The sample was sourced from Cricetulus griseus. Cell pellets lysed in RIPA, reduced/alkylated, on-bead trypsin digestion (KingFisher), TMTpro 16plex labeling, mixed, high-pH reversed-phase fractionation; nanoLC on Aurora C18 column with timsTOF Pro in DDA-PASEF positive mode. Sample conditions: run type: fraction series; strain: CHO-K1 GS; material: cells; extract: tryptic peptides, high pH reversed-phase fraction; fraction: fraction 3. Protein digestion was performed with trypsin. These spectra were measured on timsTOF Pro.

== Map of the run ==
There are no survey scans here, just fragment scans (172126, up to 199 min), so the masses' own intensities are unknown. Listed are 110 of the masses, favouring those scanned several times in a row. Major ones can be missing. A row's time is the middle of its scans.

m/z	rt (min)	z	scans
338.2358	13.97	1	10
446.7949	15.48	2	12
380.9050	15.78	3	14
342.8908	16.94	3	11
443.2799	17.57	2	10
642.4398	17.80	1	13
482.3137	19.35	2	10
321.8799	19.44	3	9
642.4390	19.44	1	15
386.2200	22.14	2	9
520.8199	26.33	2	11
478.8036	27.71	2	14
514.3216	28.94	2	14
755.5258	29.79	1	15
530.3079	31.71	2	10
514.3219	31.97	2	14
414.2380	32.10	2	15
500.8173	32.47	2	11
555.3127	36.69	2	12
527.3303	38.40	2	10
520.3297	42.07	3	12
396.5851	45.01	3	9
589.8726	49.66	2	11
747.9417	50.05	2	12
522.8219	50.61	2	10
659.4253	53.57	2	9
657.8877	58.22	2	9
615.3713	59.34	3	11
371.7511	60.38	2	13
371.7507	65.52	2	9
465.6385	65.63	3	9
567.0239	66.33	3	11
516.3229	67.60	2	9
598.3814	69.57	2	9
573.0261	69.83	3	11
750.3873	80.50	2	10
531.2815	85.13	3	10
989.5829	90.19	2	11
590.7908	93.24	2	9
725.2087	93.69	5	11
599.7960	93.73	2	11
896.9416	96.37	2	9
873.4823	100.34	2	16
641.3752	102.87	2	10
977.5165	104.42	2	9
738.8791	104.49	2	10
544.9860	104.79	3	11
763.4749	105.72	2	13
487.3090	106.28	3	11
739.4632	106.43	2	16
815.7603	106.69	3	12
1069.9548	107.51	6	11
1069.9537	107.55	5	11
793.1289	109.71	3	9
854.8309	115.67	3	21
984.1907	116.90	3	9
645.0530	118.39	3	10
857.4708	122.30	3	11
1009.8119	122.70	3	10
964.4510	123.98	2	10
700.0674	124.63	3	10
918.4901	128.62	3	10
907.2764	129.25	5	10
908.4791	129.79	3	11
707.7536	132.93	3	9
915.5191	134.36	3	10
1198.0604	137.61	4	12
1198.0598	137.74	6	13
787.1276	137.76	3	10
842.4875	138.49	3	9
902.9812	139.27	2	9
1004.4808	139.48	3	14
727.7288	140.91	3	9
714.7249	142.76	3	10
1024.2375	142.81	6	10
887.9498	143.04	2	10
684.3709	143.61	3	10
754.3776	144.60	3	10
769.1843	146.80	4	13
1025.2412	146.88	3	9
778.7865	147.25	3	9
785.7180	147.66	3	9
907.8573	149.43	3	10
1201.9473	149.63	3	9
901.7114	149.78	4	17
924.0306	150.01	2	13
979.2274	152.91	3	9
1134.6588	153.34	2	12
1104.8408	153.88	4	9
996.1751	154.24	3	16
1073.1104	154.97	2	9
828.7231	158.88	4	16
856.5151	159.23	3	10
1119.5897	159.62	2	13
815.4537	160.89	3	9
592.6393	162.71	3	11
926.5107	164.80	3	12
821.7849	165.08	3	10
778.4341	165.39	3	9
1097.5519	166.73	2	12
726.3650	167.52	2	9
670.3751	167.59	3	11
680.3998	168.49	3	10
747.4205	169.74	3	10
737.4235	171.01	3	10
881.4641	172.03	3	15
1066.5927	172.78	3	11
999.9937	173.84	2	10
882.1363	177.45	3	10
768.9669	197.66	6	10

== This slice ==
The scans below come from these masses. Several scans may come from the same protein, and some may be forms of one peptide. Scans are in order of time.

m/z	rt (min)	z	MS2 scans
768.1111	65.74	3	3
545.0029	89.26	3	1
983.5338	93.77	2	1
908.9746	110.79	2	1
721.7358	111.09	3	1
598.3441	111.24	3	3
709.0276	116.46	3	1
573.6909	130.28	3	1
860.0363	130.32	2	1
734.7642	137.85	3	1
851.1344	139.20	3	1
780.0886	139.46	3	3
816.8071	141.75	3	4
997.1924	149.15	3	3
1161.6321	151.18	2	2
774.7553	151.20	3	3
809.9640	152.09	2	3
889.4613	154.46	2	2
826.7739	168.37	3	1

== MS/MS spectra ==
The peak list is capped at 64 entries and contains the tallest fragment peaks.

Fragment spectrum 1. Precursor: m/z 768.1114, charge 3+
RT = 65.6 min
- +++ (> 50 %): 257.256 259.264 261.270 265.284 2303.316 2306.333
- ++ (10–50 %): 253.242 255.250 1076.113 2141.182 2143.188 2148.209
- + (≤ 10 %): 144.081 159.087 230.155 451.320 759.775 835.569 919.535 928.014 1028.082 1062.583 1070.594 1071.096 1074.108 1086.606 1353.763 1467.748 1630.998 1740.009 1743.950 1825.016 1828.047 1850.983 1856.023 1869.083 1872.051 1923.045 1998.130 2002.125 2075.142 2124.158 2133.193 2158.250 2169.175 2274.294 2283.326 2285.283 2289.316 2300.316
Likeliest peptide: [TMTpro]-EELERTN[Ammonia-loss]K[TMTpro]M[Oxidation]LK[TMTpro] [0.30]
Marked peaks: [(451.32, "y1"), (1062.58, "b6"), (1740.01, "y9"), (1869.08, "y10")]

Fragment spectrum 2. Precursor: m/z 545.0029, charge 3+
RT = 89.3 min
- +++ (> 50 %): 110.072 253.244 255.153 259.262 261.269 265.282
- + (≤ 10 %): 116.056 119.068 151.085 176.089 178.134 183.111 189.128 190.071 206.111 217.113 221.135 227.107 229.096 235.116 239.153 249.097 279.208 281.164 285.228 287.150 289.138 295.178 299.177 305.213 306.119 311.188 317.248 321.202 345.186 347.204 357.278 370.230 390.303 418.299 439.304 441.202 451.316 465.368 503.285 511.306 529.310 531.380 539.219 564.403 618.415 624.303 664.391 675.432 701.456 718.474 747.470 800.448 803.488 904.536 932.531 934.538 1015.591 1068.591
Likeliest peptide: [TMTpro]-LLSGAGEHLK[TMTpro] [0.90]
Marked peaks: [(110.07, "immonium H"), (305.21, "whole tag"), (390.30, "a1"), (418.30, "b1"), (451.32, "y1"), (531.38, "b2"), (564.40, "y2"), (618.42, "b3"), (675.43, "b4"), (701.46, "y3"), (803.49, "b6"), (904.54, "a7"), (932.53, "b7"), (1015.59, "y7")]

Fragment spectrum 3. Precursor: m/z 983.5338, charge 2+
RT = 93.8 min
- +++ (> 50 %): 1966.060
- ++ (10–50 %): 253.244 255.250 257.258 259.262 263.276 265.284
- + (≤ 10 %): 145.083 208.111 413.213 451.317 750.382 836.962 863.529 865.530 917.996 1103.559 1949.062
Likeliest peptide: [TMTpro]-VEGC[Carbamidomethyl]PAGQPPFAK[TMTpro] [0.90]
Marked peaks: [(451.32, "y1"), (750.38, "b4"), (863.53, "y5"), (1103.56, "b8"), (1966.06, "parent")]

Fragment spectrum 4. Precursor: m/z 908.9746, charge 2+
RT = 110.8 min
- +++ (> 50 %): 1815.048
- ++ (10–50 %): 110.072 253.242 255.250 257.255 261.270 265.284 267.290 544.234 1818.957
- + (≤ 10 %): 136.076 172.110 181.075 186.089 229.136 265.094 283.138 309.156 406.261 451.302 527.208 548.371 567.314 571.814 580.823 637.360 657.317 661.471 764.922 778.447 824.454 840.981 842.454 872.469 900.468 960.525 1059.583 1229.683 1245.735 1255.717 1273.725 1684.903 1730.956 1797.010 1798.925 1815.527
Likeliest peptide: [TMTpro]-FLSNGHVTIPGQQD [0.75]
Marked peaks: [(110.07, "immonium H"), (527.21, "y5-NH3"), (544.23, "y5"), (571.81, "b8-H2O(2+)"), (580.82, "b8(2+)"), (637.36, "b9(2+)"), (657.32, "y6"), (842.45, "b13(2+)"), (900.47, "parent-NH3(2+)"), (960.53, "b6"), (1059.58, "b7"), (1255.72, "b9-H2O"), (1273.73, "b9")]

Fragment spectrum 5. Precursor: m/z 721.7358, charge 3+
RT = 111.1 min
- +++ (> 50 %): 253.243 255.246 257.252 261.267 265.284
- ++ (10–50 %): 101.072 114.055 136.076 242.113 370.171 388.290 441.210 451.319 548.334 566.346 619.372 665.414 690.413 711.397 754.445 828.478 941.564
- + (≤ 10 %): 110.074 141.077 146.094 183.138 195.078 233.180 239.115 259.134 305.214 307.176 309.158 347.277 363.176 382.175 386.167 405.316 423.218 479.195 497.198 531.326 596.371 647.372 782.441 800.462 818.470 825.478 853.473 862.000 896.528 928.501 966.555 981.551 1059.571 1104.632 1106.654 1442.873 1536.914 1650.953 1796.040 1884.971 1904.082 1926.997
Likeliest peptide: [Acetyl]-AQQAADK[TMTpro]YLYVDK[TMTpro] [0.99]
Marked peaks: [(101.07, "immonium Q"), (114.06, "b1"), (136.08, "immonium Y"), (242.11, "b2"), (305.21, "whole tag"), (370.17, "b3"), (386.17, "int. QAAD"), (441.21, "b4"), (451.32, "y1"), (548.33, "y2-H2O"), (566.35, "y2"), (619.37, "int. ADK[TMTpro]"), (665.41, "y3"), (690.41, "int. AADK[TMTpro]"), (711.40, "int. DK[TMTpro]Y"), (782.44, "int. ADK[TMTpro]Y"), (828.48, "y4"), (862.00, "y9(2+)"), (941.56, "y5"), (1059.57, "b7"), (1104.63, "y6"), (1536.91, "y7"), (1904.08, "y11-H2O")]

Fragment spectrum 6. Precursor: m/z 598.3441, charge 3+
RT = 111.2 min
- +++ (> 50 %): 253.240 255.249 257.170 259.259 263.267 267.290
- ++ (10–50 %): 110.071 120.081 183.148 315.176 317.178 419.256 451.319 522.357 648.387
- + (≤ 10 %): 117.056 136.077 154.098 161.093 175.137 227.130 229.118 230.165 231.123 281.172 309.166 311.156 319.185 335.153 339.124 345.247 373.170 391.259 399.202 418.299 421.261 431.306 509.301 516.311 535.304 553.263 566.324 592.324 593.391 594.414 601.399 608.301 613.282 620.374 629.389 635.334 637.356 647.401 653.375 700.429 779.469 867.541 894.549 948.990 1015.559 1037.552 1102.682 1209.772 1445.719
Likeliest peptide: [TMTpro]-NPLAQADWAAK[TMTpro] [0.90]
Marked peaks: [(391.26, "a1"), (419.26, "b1"), (451.32, "y1"), (516.31, "b2"), (522.36, "y2"), (593.39, "y3"), (601.40, "a3"), (629.39, "b3"), (700.43, "b4"), (779.47, "y4")]

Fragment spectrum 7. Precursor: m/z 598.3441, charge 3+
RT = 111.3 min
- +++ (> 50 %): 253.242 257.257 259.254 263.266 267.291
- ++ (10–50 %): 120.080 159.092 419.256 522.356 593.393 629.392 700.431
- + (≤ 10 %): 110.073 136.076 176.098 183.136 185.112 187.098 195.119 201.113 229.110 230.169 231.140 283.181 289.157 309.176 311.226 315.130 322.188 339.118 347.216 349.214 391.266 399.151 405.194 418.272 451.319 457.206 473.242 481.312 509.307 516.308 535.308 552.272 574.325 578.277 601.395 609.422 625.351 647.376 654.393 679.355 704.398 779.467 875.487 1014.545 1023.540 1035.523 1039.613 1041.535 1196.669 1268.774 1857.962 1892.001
The same precursor as scan 6 and at about the same time. Recurring here: scan 6's b1, b2, b3, b4, y1, y2, y3 and y4.
Likeliest peptide: [TMTpro]-NPLAQADWAAK[TMTpro] [0.99]
Marked peaks: [(159.09, "immonium W"), (419.26, "b1"), (451.32, "y1"), (516.31, "b2"), (522.36, "y2"), (593.39, "y3"), (601.40, "a3"), (629.39, "b3"), (700.43, "b4"), (779.47, "y4"), (1014.55, "b7")]

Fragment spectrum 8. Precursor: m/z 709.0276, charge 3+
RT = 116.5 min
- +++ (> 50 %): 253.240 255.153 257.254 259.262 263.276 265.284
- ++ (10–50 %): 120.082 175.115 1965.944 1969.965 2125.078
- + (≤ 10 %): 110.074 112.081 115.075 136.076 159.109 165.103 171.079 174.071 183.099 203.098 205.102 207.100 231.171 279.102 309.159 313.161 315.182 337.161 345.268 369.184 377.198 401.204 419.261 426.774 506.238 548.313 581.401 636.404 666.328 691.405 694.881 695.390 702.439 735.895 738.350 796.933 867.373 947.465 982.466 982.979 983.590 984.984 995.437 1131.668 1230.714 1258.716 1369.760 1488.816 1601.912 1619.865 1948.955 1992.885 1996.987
Likeliest peptide: [TMTpro]-K[TMTpro]DMFQETMEAMR [0.85]
Marked peaks: [(120.08, "immonium F"), (377.20, "y3"), (426.77, "b2(2+)"), (506.24, "y4"), (735.90, "b7-H2O(2+)"), (867.37, "y7"), (983.59, "b3"), (995.44, "y8"), (1230.71, "a5"), (1258.72, "b5"), (1369.76, "b6-H2O"), (1488.82, "b7"), (1619.87, "b8"), (2125.08, "parent")]

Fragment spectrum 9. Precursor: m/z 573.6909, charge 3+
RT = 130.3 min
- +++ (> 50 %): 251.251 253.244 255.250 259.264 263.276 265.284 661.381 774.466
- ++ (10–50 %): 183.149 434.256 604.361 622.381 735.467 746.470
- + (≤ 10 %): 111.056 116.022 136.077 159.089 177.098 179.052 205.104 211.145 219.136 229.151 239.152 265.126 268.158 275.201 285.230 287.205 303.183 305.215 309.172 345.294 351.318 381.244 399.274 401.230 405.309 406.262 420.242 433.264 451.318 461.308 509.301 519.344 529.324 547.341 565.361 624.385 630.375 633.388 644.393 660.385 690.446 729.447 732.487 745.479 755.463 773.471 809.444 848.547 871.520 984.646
Likeliest peptide: [TMTpro]-ELGGIPIIGNK[TMTpro] [0.99]
Marked peaks: [(303.18, "y3-NH3(2+)"), (305.22, "whole tag"), (406.26, "a1"), (434.26, "b1"), (451.32, "y1"), (519.34, "a2"), (529.32, "b2-H2O"), (547.34, "b2"), (565.36, "y2"), (604.36, "b3"), (622.38, "y3"), (633.39, "a4"), (661.38, "b4"), (735.47, "y4"), (746.47, "a5"), (774.47, "b5"), (848.55, "y5"), (871.52, "b6")]

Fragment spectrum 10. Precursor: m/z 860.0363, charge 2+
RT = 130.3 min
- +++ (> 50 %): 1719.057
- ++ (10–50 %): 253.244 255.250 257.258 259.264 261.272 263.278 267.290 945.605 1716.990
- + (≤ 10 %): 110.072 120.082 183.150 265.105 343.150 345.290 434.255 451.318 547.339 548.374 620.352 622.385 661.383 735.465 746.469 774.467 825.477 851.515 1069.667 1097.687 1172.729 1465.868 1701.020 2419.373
Same neutral mass as scan 9, at another charge and at about the same time. Shared peaks include that scan's b1, b2, b4, b5, y1, y3 and y4.
Likeliest peptide: [TMTpro]-ELGGIPIIGNK[TMTpro] [0.90]
Marked peaks: [(434.26, "b1"), (451.32, "y1"), (547.34, "b2"), (622.39, "y3"), (661.38, "b4"), (735.47, "y4"), (746.47, "a5"), (774.47, "b5"), (851.52, "parent-NH3(2+)"), (945.61, "y6"), (1097.69, "b8"), (1172.73, "y9"), (1719.06, "parent")]

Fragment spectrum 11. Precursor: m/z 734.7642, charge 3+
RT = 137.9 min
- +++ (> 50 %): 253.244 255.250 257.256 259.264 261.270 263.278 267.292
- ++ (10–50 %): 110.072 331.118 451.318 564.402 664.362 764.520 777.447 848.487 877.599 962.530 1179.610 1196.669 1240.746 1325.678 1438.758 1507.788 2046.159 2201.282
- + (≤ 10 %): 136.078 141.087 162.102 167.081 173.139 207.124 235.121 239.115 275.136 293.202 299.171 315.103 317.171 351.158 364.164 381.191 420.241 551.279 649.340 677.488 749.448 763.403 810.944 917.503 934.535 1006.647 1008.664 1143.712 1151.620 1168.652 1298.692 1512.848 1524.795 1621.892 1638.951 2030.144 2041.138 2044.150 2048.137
Likeliest peptide: [TMTpro]-DMLLANPHELSLLK[TMTpro] [0.99]
Marked peaks: [(110.07, "immonium H"), (299.17, "int. LAN"), (420.24, "b1"), (451.32, "y1"), (551.28, "b2"), (564.40, "y2"), (664.36, "b3"), (677.49, "y3"), (749.45, "a4"), (763.40, "b11(2+)"), (764.52, "y4"), (777.45, "b4"), (810.94, "b12-H2O(2+)"), (848.49, "b5"), (877.60, "y5"), (934.54, "a6"), (962.53, "b6"), (1006.65, "y6"), (1143.71, "y7"), (1179.61, "b8-NH3"), (1240.75, "y8"), (1325.68, "b9"), (1438.76, "b10"), (1507.79, "b11-H2O")]

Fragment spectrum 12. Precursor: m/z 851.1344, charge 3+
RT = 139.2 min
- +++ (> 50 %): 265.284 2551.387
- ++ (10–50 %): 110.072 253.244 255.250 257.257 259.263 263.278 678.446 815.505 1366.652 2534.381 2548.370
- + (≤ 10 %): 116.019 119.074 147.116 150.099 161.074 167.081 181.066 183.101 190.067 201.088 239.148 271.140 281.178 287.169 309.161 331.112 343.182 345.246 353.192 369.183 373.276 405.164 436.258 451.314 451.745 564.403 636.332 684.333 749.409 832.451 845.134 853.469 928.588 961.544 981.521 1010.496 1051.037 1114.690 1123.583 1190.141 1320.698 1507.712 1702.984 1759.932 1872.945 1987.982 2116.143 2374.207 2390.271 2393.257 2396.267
Likeliest peptide: [TMTpro]-MAELTC[Carbamidomethyl]LNEASVLHNLK[TMTpro] [0.99]
Marked peaks: [(110.07, "immonium H"), (436.26, "b1"), (451.31, "y1"), (564.40, "y2"), (636.33, "b3"), (678.45, "y3"), (749.41, "b4"), (815.51, "y4"), (832.45, "b5-H2O"), (845.13, "parent-H2O(3+)"), (928.59, "y5"), (1010.50, "b6"), (1051.04, "b16(2+)"), (1114.69, "y7"), (1123.58, "b7"), (1366.65, "b9"), (1507.71, "b11-NH3"), (1987.98, "b15"), (2116.14, "y16"), (2551.39, "parent")]

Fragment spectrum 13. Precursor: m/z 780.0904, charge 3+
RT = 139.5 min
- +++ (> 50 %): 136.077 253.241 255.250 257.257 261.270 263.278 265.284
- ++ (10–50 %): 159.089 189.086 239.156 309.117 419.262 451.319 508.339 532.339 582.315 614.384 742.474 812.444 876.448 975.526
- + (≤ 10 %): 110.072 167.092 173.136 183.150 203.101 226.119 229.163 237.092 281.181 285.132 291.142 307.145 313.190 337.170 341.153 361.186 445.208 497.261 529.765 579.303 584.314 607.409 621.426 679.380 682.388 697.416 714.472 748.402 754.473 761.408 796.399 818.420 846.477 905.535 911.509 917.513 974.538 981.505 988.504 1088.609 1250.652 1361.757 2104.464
Likeliest peptide: [TMTpro]-NLPIYSEEIVDM[Oxidation]YK[TMTpro] [0.99]
Marked peaks: [(136.08, "immonium Y"), (419.26, "b1"), (451.32, "y1"), (532.34, "b2"), (614.38, "y2"), (697.42, "y3-CH4SO"), (742.47, "b4"), (761.41, "y3"), (812.44, "y4-CH4SO"), (876.45, "y4"), (905.54, "b5"), (911.51, "y5-CH4SO"), (975.53, "y5"), (1088.61, "y6"), (1250.65, "b8")]
Probably co-isolated: [TMTpro]-YGGPPPDSVYSGVQPGIGTEVFVGK[TMTpro] (4+, m/z 779.67): y2 508.34, b3 582.32, y3 607.41, y4 754.47, b7 988.50

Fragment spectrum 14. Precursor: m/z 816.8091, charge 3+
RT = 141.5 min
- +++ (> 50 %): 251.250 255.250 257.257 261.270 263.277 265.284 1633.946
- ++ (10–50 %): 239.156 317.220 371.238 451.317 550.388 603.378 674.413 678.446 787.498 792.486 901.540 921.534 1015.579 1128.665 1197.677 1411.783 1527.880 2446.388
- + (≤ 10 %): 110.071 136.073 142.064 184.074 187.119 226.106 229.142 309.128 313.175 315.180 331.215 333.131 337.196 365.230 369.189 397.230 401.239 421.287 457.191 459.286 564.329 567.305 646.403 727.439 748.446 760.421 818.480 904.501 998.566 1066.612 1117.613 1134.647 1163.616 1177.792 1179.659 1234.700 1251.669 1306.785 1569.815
Likeliest peptide: [TMTpro]-ALNALNNLSVNVENQVK[TMTpro] [0.99]
Marked peaks: [(331.22, "y3-NH3(2+)"), (451.32, "y1"), (550.39, "y2"), (603.38, "b3"), (674.41, "b4"), (678.45, "y3"), (787.50, "b5"), (792.49, "y4"), (901.54, "b6"), (904.50, "y5-NH3"), (921.53, "y5"), (998.57, "b7-NH3"), (1015.58, "b7"), (1117.61, "y7-NH3"), (1128.67, "b8"), (1134.65, "y7"), (1197.68, "b9-H2O"), (1411.78, "b11-NH3"), (1527.88, "b12")]

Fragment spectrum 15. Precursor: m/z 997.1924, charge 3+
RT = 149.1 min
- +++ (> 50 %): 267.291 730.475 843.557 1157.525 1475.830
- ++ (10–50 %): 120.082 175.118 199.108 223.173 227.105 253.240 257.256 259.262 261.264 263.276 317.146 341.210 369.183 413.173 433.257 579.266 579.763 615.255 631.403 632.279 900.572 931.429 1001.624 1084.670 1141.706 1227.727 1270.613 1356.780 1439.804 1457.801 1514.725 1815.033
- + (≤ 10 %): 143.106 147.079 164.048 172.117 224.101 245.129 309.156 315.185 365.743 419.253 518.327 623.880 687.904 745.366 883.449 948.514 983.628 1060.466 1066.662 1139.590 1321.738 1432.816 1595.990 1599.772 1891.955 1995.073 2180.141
Likeliest peptide: [TMTpro]-NVLVIGTTGSQTPFLPEGELPEC[Carbamidomethyl]AR [0.99]
Marked peaks: [(120.08, "immonium F"), (175.12, "y1"), (199.11, "int. TP"), (245.13, "int. PF"), (317.15, "int. SQT"), (419.25, "b1"), (518.33, "b2"), (579.27, "y10(2+)"), (615.26, "y5-NH3"), (631.40, "b3"), (632.28, "y5"), (730.48, "b4"), (745.37, "y6"), (843.56, "b5"), (900.57, "b6"), (931.43, "y8"), (983.63, "b7-H2O"), (1001.62, "b7"), (1060.47, "y9"), (1084.67, "b8-H2O"), (1141.71, "b9-H2O"), (1157.53, "y10"), (1270.61, "y11"), (1356.78, "b11-H2O"), (1457.80, "b12-H2O"), (1475.83, "b12"), (1514.73, "y13"), (1815.03, "b15-H2O")]

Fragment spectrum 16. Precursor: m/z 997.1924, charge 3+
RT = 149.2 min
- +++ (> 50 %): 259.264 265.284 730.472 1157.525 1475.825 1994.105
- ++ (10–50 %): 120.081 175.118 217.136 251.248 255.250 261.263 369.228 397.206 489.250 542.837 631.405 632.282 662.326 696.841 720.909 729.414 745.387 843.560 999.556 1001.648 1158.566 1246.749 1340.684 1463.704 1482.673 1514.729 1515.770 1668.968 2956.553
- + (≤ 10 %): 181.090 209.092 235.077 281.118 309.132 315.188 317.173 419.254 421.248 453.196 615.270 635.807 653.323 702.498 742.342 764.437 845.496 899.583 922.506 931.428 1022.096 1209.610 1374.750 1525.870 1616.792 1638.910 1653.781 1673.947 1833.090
The same precursor as scan 15 and at about the same time. The peaks in common include scan 15's b4, b5, b12, y1, y5, y8, y10 and y13.
Likeliest peptide: [TMTpro]-NVLVIGTTGSQTPFLPEGELPEC[Carbamidomethyl]AR [0.99]
Marked peaks: [(120.08, "immonium F"), (175.12, "y1"), (397.21, "int. LPEG"), (419.25, "b1"), (631.41, "b3"), (632.28, "y5"), (635.81, "y11(2+)"), (730.47, "b4"), (843.56, "b5"), (931.43, "y8"), (1001.65, "b7"), (1157.53, "y10"), (1246.75, "b10"), (1475.83, "b12"), (1514.73, "y13")]

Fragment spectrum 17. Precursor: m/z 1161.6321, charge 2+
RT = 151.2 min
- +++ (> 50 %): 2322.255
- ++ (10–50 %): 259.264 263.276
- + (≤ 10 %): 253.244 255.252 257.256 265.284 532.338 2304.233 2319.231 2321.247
Likeliest peptide: [TMTpro]-NLPIYSEEIVDMYK[TMTpro] [0.60]
Marked peaks: [(532.34, "b2"), (2322.26, "parent")]

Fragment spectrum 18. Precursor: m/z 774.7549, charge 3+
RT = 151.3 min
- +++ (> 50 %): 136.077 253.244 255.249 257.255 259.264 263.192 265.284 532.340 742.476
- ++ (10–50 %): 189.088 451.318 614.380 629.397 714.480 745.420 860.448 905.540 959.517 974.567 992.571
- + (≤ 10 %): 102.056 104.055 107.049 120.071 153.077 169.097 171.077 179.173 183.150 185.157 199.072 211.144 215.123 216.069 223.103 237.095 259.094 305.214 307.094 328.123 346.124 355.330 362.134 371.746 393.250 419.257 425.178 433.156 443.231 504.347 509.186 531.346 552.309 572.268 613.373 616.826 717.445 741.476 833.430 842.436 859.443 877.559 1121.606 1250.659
Relative to scan 13, the neutral mass is about 16.01 Da lighter. Shared peaks include scan 13's b1, b2, b4, b5, b8, y1 and y2. Shifted by that mass: that scan's y4 to 860.45, y5 to 959.52.
Likeliest peptide: [TMTpro]-NLPIYSEEIVDMYK[TMTpro] [0.99]
Marked peaks: [(102.06, "immonium E"), (104.06, "immonium M"), (136.08, "immonium Y"), (183.15, "int. LP-CO"), (211.14, "int. LP"), (259.09, "int. EE"), (305.21, "whole tag"), (346.12, "int. SEE"), (419.26, "b1"), (451.32, "y1"), (504.35, "a2"), (509.19, "int. YSEE"), (532.34, "b2"), (614.38, "y2"), (629.40, "b3"), (714.48, "a4"), (742.48, "b4"), (745.42, "y3"), (842.44, "y4-H2O"), (860.45, "y4"), (905.54, "b5"), (959.52, "y5"), (974.57, "b6-H2O"), (992.57, "b6"), (1121.61, "b7"), (1250.66, "b8")]

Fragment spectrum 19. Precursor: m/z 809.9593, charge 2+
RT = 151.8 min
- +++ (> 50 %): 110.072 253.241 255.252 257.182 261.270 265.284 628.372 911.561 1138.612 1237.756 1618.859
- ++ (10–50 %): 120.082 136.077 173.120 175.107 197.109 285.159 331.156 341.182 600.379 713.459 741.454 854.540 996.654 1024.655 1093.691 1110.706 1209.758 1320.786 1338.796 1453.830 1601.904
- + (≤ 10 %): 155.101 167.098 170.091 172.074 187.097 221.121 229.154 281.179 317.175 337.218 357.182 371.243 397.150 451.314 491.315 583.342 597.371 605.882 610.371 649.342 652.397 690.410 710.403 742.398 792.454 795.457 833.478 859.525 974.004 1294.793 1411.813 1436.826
Likeliest peptide: [TMTpro]-VSHLLGINVTDF [0.99]
Marked peaks: [(110.07, "immonium H"), (120.08, "immonium F"), (491.32, "b2"), (600.38, "a3"), (628.37, "b3"), (713.46, "a4"), (741.45, "b4"), (854.54, "b5"), (911.56, "b6"), (1209.76, "a9"), (1237.76, "b9"), (1320.79, "b10-H2O"), (1338.80, "b10"), (1453.83, "b11")]

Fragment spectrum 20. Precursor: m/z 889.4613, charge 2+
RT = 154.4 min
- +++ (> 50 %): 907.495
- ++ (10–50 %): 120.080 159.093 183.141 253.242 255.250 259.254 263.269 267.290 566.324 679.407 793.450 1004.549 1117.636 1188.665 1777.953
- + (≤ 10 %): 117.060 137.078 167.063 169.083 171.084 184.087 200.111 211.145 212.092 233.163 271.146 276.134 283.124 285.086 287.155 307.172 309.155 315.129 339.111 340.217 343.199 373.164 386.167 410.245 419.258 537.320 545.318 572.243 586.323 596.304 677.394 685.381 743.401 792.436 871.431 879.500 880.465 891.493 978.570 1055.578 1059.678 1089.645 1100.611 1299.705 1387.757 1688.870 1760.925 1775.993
Likeliest peptide: [TMTpro]-NFINNPLAQADWA [0.99]
Marked peaks: [(120.08, "immonium F"), (159.09, "immonium W"), (211.15, "int. PL"), (276.13, "y2"), (315.13, "int. QAD"), (386.17, "int. AQAD"), (419.26, "b1"), (566.32, "b2"), (572.24, "y5-H2O"), (596.30, "int. PLAQAD"), (679.41, "b3"), (793.45, "b4"), (871.43, "y8"), (879.50, "a5"), (880.47, "parent-H2O(2+)"), (907.50, "b5"), (1004.55, "b6"), (1100.61, "b7-NH3"), (1117.64, "b7"), (1188.67, "b8"), (1299.71, "b9-NH3"), (1387.76, "b10"), (1688.87, "b12")]

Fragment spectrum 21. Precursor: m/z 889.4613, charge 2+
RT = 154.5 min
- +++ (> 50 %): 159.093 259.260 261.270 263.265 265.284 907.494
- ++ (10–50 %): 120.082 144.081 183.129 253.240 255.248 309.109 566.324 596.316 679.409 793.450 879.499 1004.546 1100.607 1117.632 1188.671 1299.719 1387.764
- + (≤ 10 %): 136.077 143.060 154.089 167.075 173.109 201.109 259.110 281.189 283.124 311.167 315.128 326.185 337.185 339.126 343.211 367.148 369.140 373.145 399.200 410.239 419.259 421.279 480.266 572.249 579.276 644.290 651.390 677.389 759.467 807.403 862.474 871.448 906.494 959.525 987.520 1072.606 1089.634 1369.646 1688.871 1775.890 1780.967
The same precursor as scan 20 and at about the same time. The peaks in common include scan 20's b3, b4, b5, b6, b7, b8, b10 and b12.
Likeliest peptide: [TMTpro]-NFINNPLAQADWA [0.99]
Marked peaks: [(120.08, "immonium F"), (159.09, "immonium W"), (315.13, "int. QAD"), (410.24, "int. PLAQ"), (419.26, "b1"), (566.32, "b2"), (572.25, "y5-H2O"), (679.41, "b3"), (793.45, "b4"), (879.50, "a5"), (907.49, "b5"), (987.52, "b6-NH3"), (1004.55, "b6"), (1089.63, "a7"), (1100.61, "b7-NH3"), (1117.63, "b7"), (1188.67, "b8"), (1387.76, "b10"), (1688.87, "b12")]

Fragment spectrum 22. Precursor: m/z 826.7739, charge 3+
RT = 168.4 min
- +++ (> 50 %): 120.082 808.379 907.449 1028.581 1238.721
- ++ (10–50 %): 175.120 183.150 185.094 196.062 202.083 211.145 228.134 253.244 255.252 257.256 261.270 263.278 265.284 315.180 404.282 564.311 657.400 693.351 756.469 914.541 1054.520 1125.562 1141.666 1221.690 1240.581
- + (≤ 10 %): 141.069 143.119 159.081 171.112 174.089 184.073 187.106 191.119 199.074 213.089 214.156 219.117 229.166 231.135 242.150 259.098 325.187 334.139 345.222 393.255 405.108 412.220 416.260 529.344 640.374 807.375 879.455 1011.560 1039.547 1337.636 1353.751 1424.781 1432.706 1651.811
Likeliest peptide: [TMTpro]-VC[Carbamidomethyl]EDVFADPLNSAVQLAGLR [0.99]
Marked peaks: [(120.08, "immonium F"), (143.12, "int. AV-CO"), (171.11, "int. AV"), (175.12, "y1"), (183.15, "int. PL-CO"), (184.07, "int. NS-H2O"), (202.08, "int. NS"), (211.15, "int. PL"), (214.16, "int. QL-CO"), (228.13, "int. LN"), (242.15, "int. QL"), (325.19, "int. PLN"), (334.14, "int. FAD"), (345.22, "y3"), (404.28, "b1"), (405.11, "int. C[Carbamidomethyl]ED"), (412.22, "int. PLNS"), (416.26, "y4"), (529.34, "y5"), (564.31, "b2"), (640.37, "y6-NH3"), (657.40, "y6"), (693.35, "b3"), (756.47, "y7"), (808.38, "b4"), (879.46, "a5"), (907.45, "b5"), (914.54, "y9"), (1011.56, "y10-NH3"), (1028.58, "y10"), (1054.52, "b6"), (1125.56, "b7"), (1141.67, "y11"), (1221.69, "y12-NH3"), (1238.72, "y12"), (1240.58, "b8"), (1337.64, "b9"), (1353.75, "y13"), (1424.78, "y14"), (1432.71, "b10-H2O"), (1651.81, "b12")]

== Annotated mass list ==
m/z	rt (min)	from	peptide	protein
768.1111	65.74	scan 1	[TMTpro]-EELERTN[Ammonia-loss]K[TMTpro]M[Oxidation]LK[TMTpro] (only a guess)	a variant or close relative of Myh9, if the peptide is right
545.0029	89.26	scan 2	[TMTpro]-LLSGAGEHLK[TMTpro]	Myh9
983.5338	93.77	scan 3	[TMTpro]-VEGC[Carbamidomethyl]PAGQPPFAK[TMTpro]	Armc10
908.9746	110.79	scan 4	[TMTpro]-FLSNGHVTIPGQQD (uncertain)	Myh9, if the peptide is right
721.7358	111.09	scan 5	[Acetyl]-AQQAADK[TMTpro]YLYVDK[TMTpro]	Myh9
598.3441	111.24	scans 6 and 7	[TMTpro]-NPLAQADWAAK[TMTpro]	Myh9
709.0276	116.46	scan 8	[TMTpro]-K[TMTpro]DMFQETMEAMR	Myh9
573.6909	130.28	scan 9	[TMTpro]-ELGGIPIIGNK[TMTpro]	Armc10
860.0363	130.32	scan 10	[TMTpro]-ELGGIPIIGNK[TMTpro]	Armc10
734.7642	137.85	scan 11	[TMTpro]-DMLLANPHELSLLK[TMTpro]	DNA-damage inducible protein 2 (A0A8C2QPC3)
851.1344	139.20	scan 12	[TMTpro]-MAELTC[Carbamidomethyl]LNEASVLHNLK[TMTpro]	Myh9
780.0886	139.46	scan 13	[TMTpro]-NLPIYSEEIVDM[Oxidation]YK[TMTpro]	Myh9
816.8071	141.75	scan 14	[TMTpro]-ALNALNNLSVNVENQVK[TMTpro]	Armc10
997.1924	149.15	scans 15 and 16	[TMTpro]-NVLVIGTTGSQTPFLPEGELPEC[Carbamidomethyl]AR	DNA-damage inducible protein 2 (A0A8C2QPC3)
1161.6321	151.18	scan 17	[TMTpro]-NLPIYSEEIVDMYK[TMTpro] (uncertain)	Myh9, if the peptide is right
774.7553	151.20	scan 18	[TMTpro]-NLPIYSEEIVDMYK[TMTpro]	Myh9
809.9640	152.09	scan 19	[TMTpro]-VSHLLGINVTDF	Myh9
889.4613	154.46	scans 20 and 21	[TMTpro]-NFINNPLAQADWA	Myh9
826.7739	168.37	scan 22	[TMTpro]-VC[Carbamidomethyl]EDVFADPLNSAVQLAGLR	Armc10

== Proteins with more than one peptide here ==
- Scans 2, 5, 6, 7, 8, 12, 13, 18, 19, 20 and 21: 8 peptides of Myosin-9 (Myh9, A0A3L7I2J9). These scans cover residues 2-29, 86-102, 126-139, 280-289, 316-327 and 374-385 of its 1960 residues. Scans 1, 4 and 17 may belong here too.
- Scans 3, 9, 10, 14 and 22: 4 peptides of Armadillo repeat containing 10 (Armc10, A0A8C2MY30). These scans cover residues 99-109, 121-137, 145-164 and 256-268 of its 306 residues.
- Scans 11, 15 and 16: 2 peptides of DNA-damage inducible protein 2 (LOC100753562, A0A8C2QPC3). These scans cover residues 140-153 and 339-363 of its 991 residues.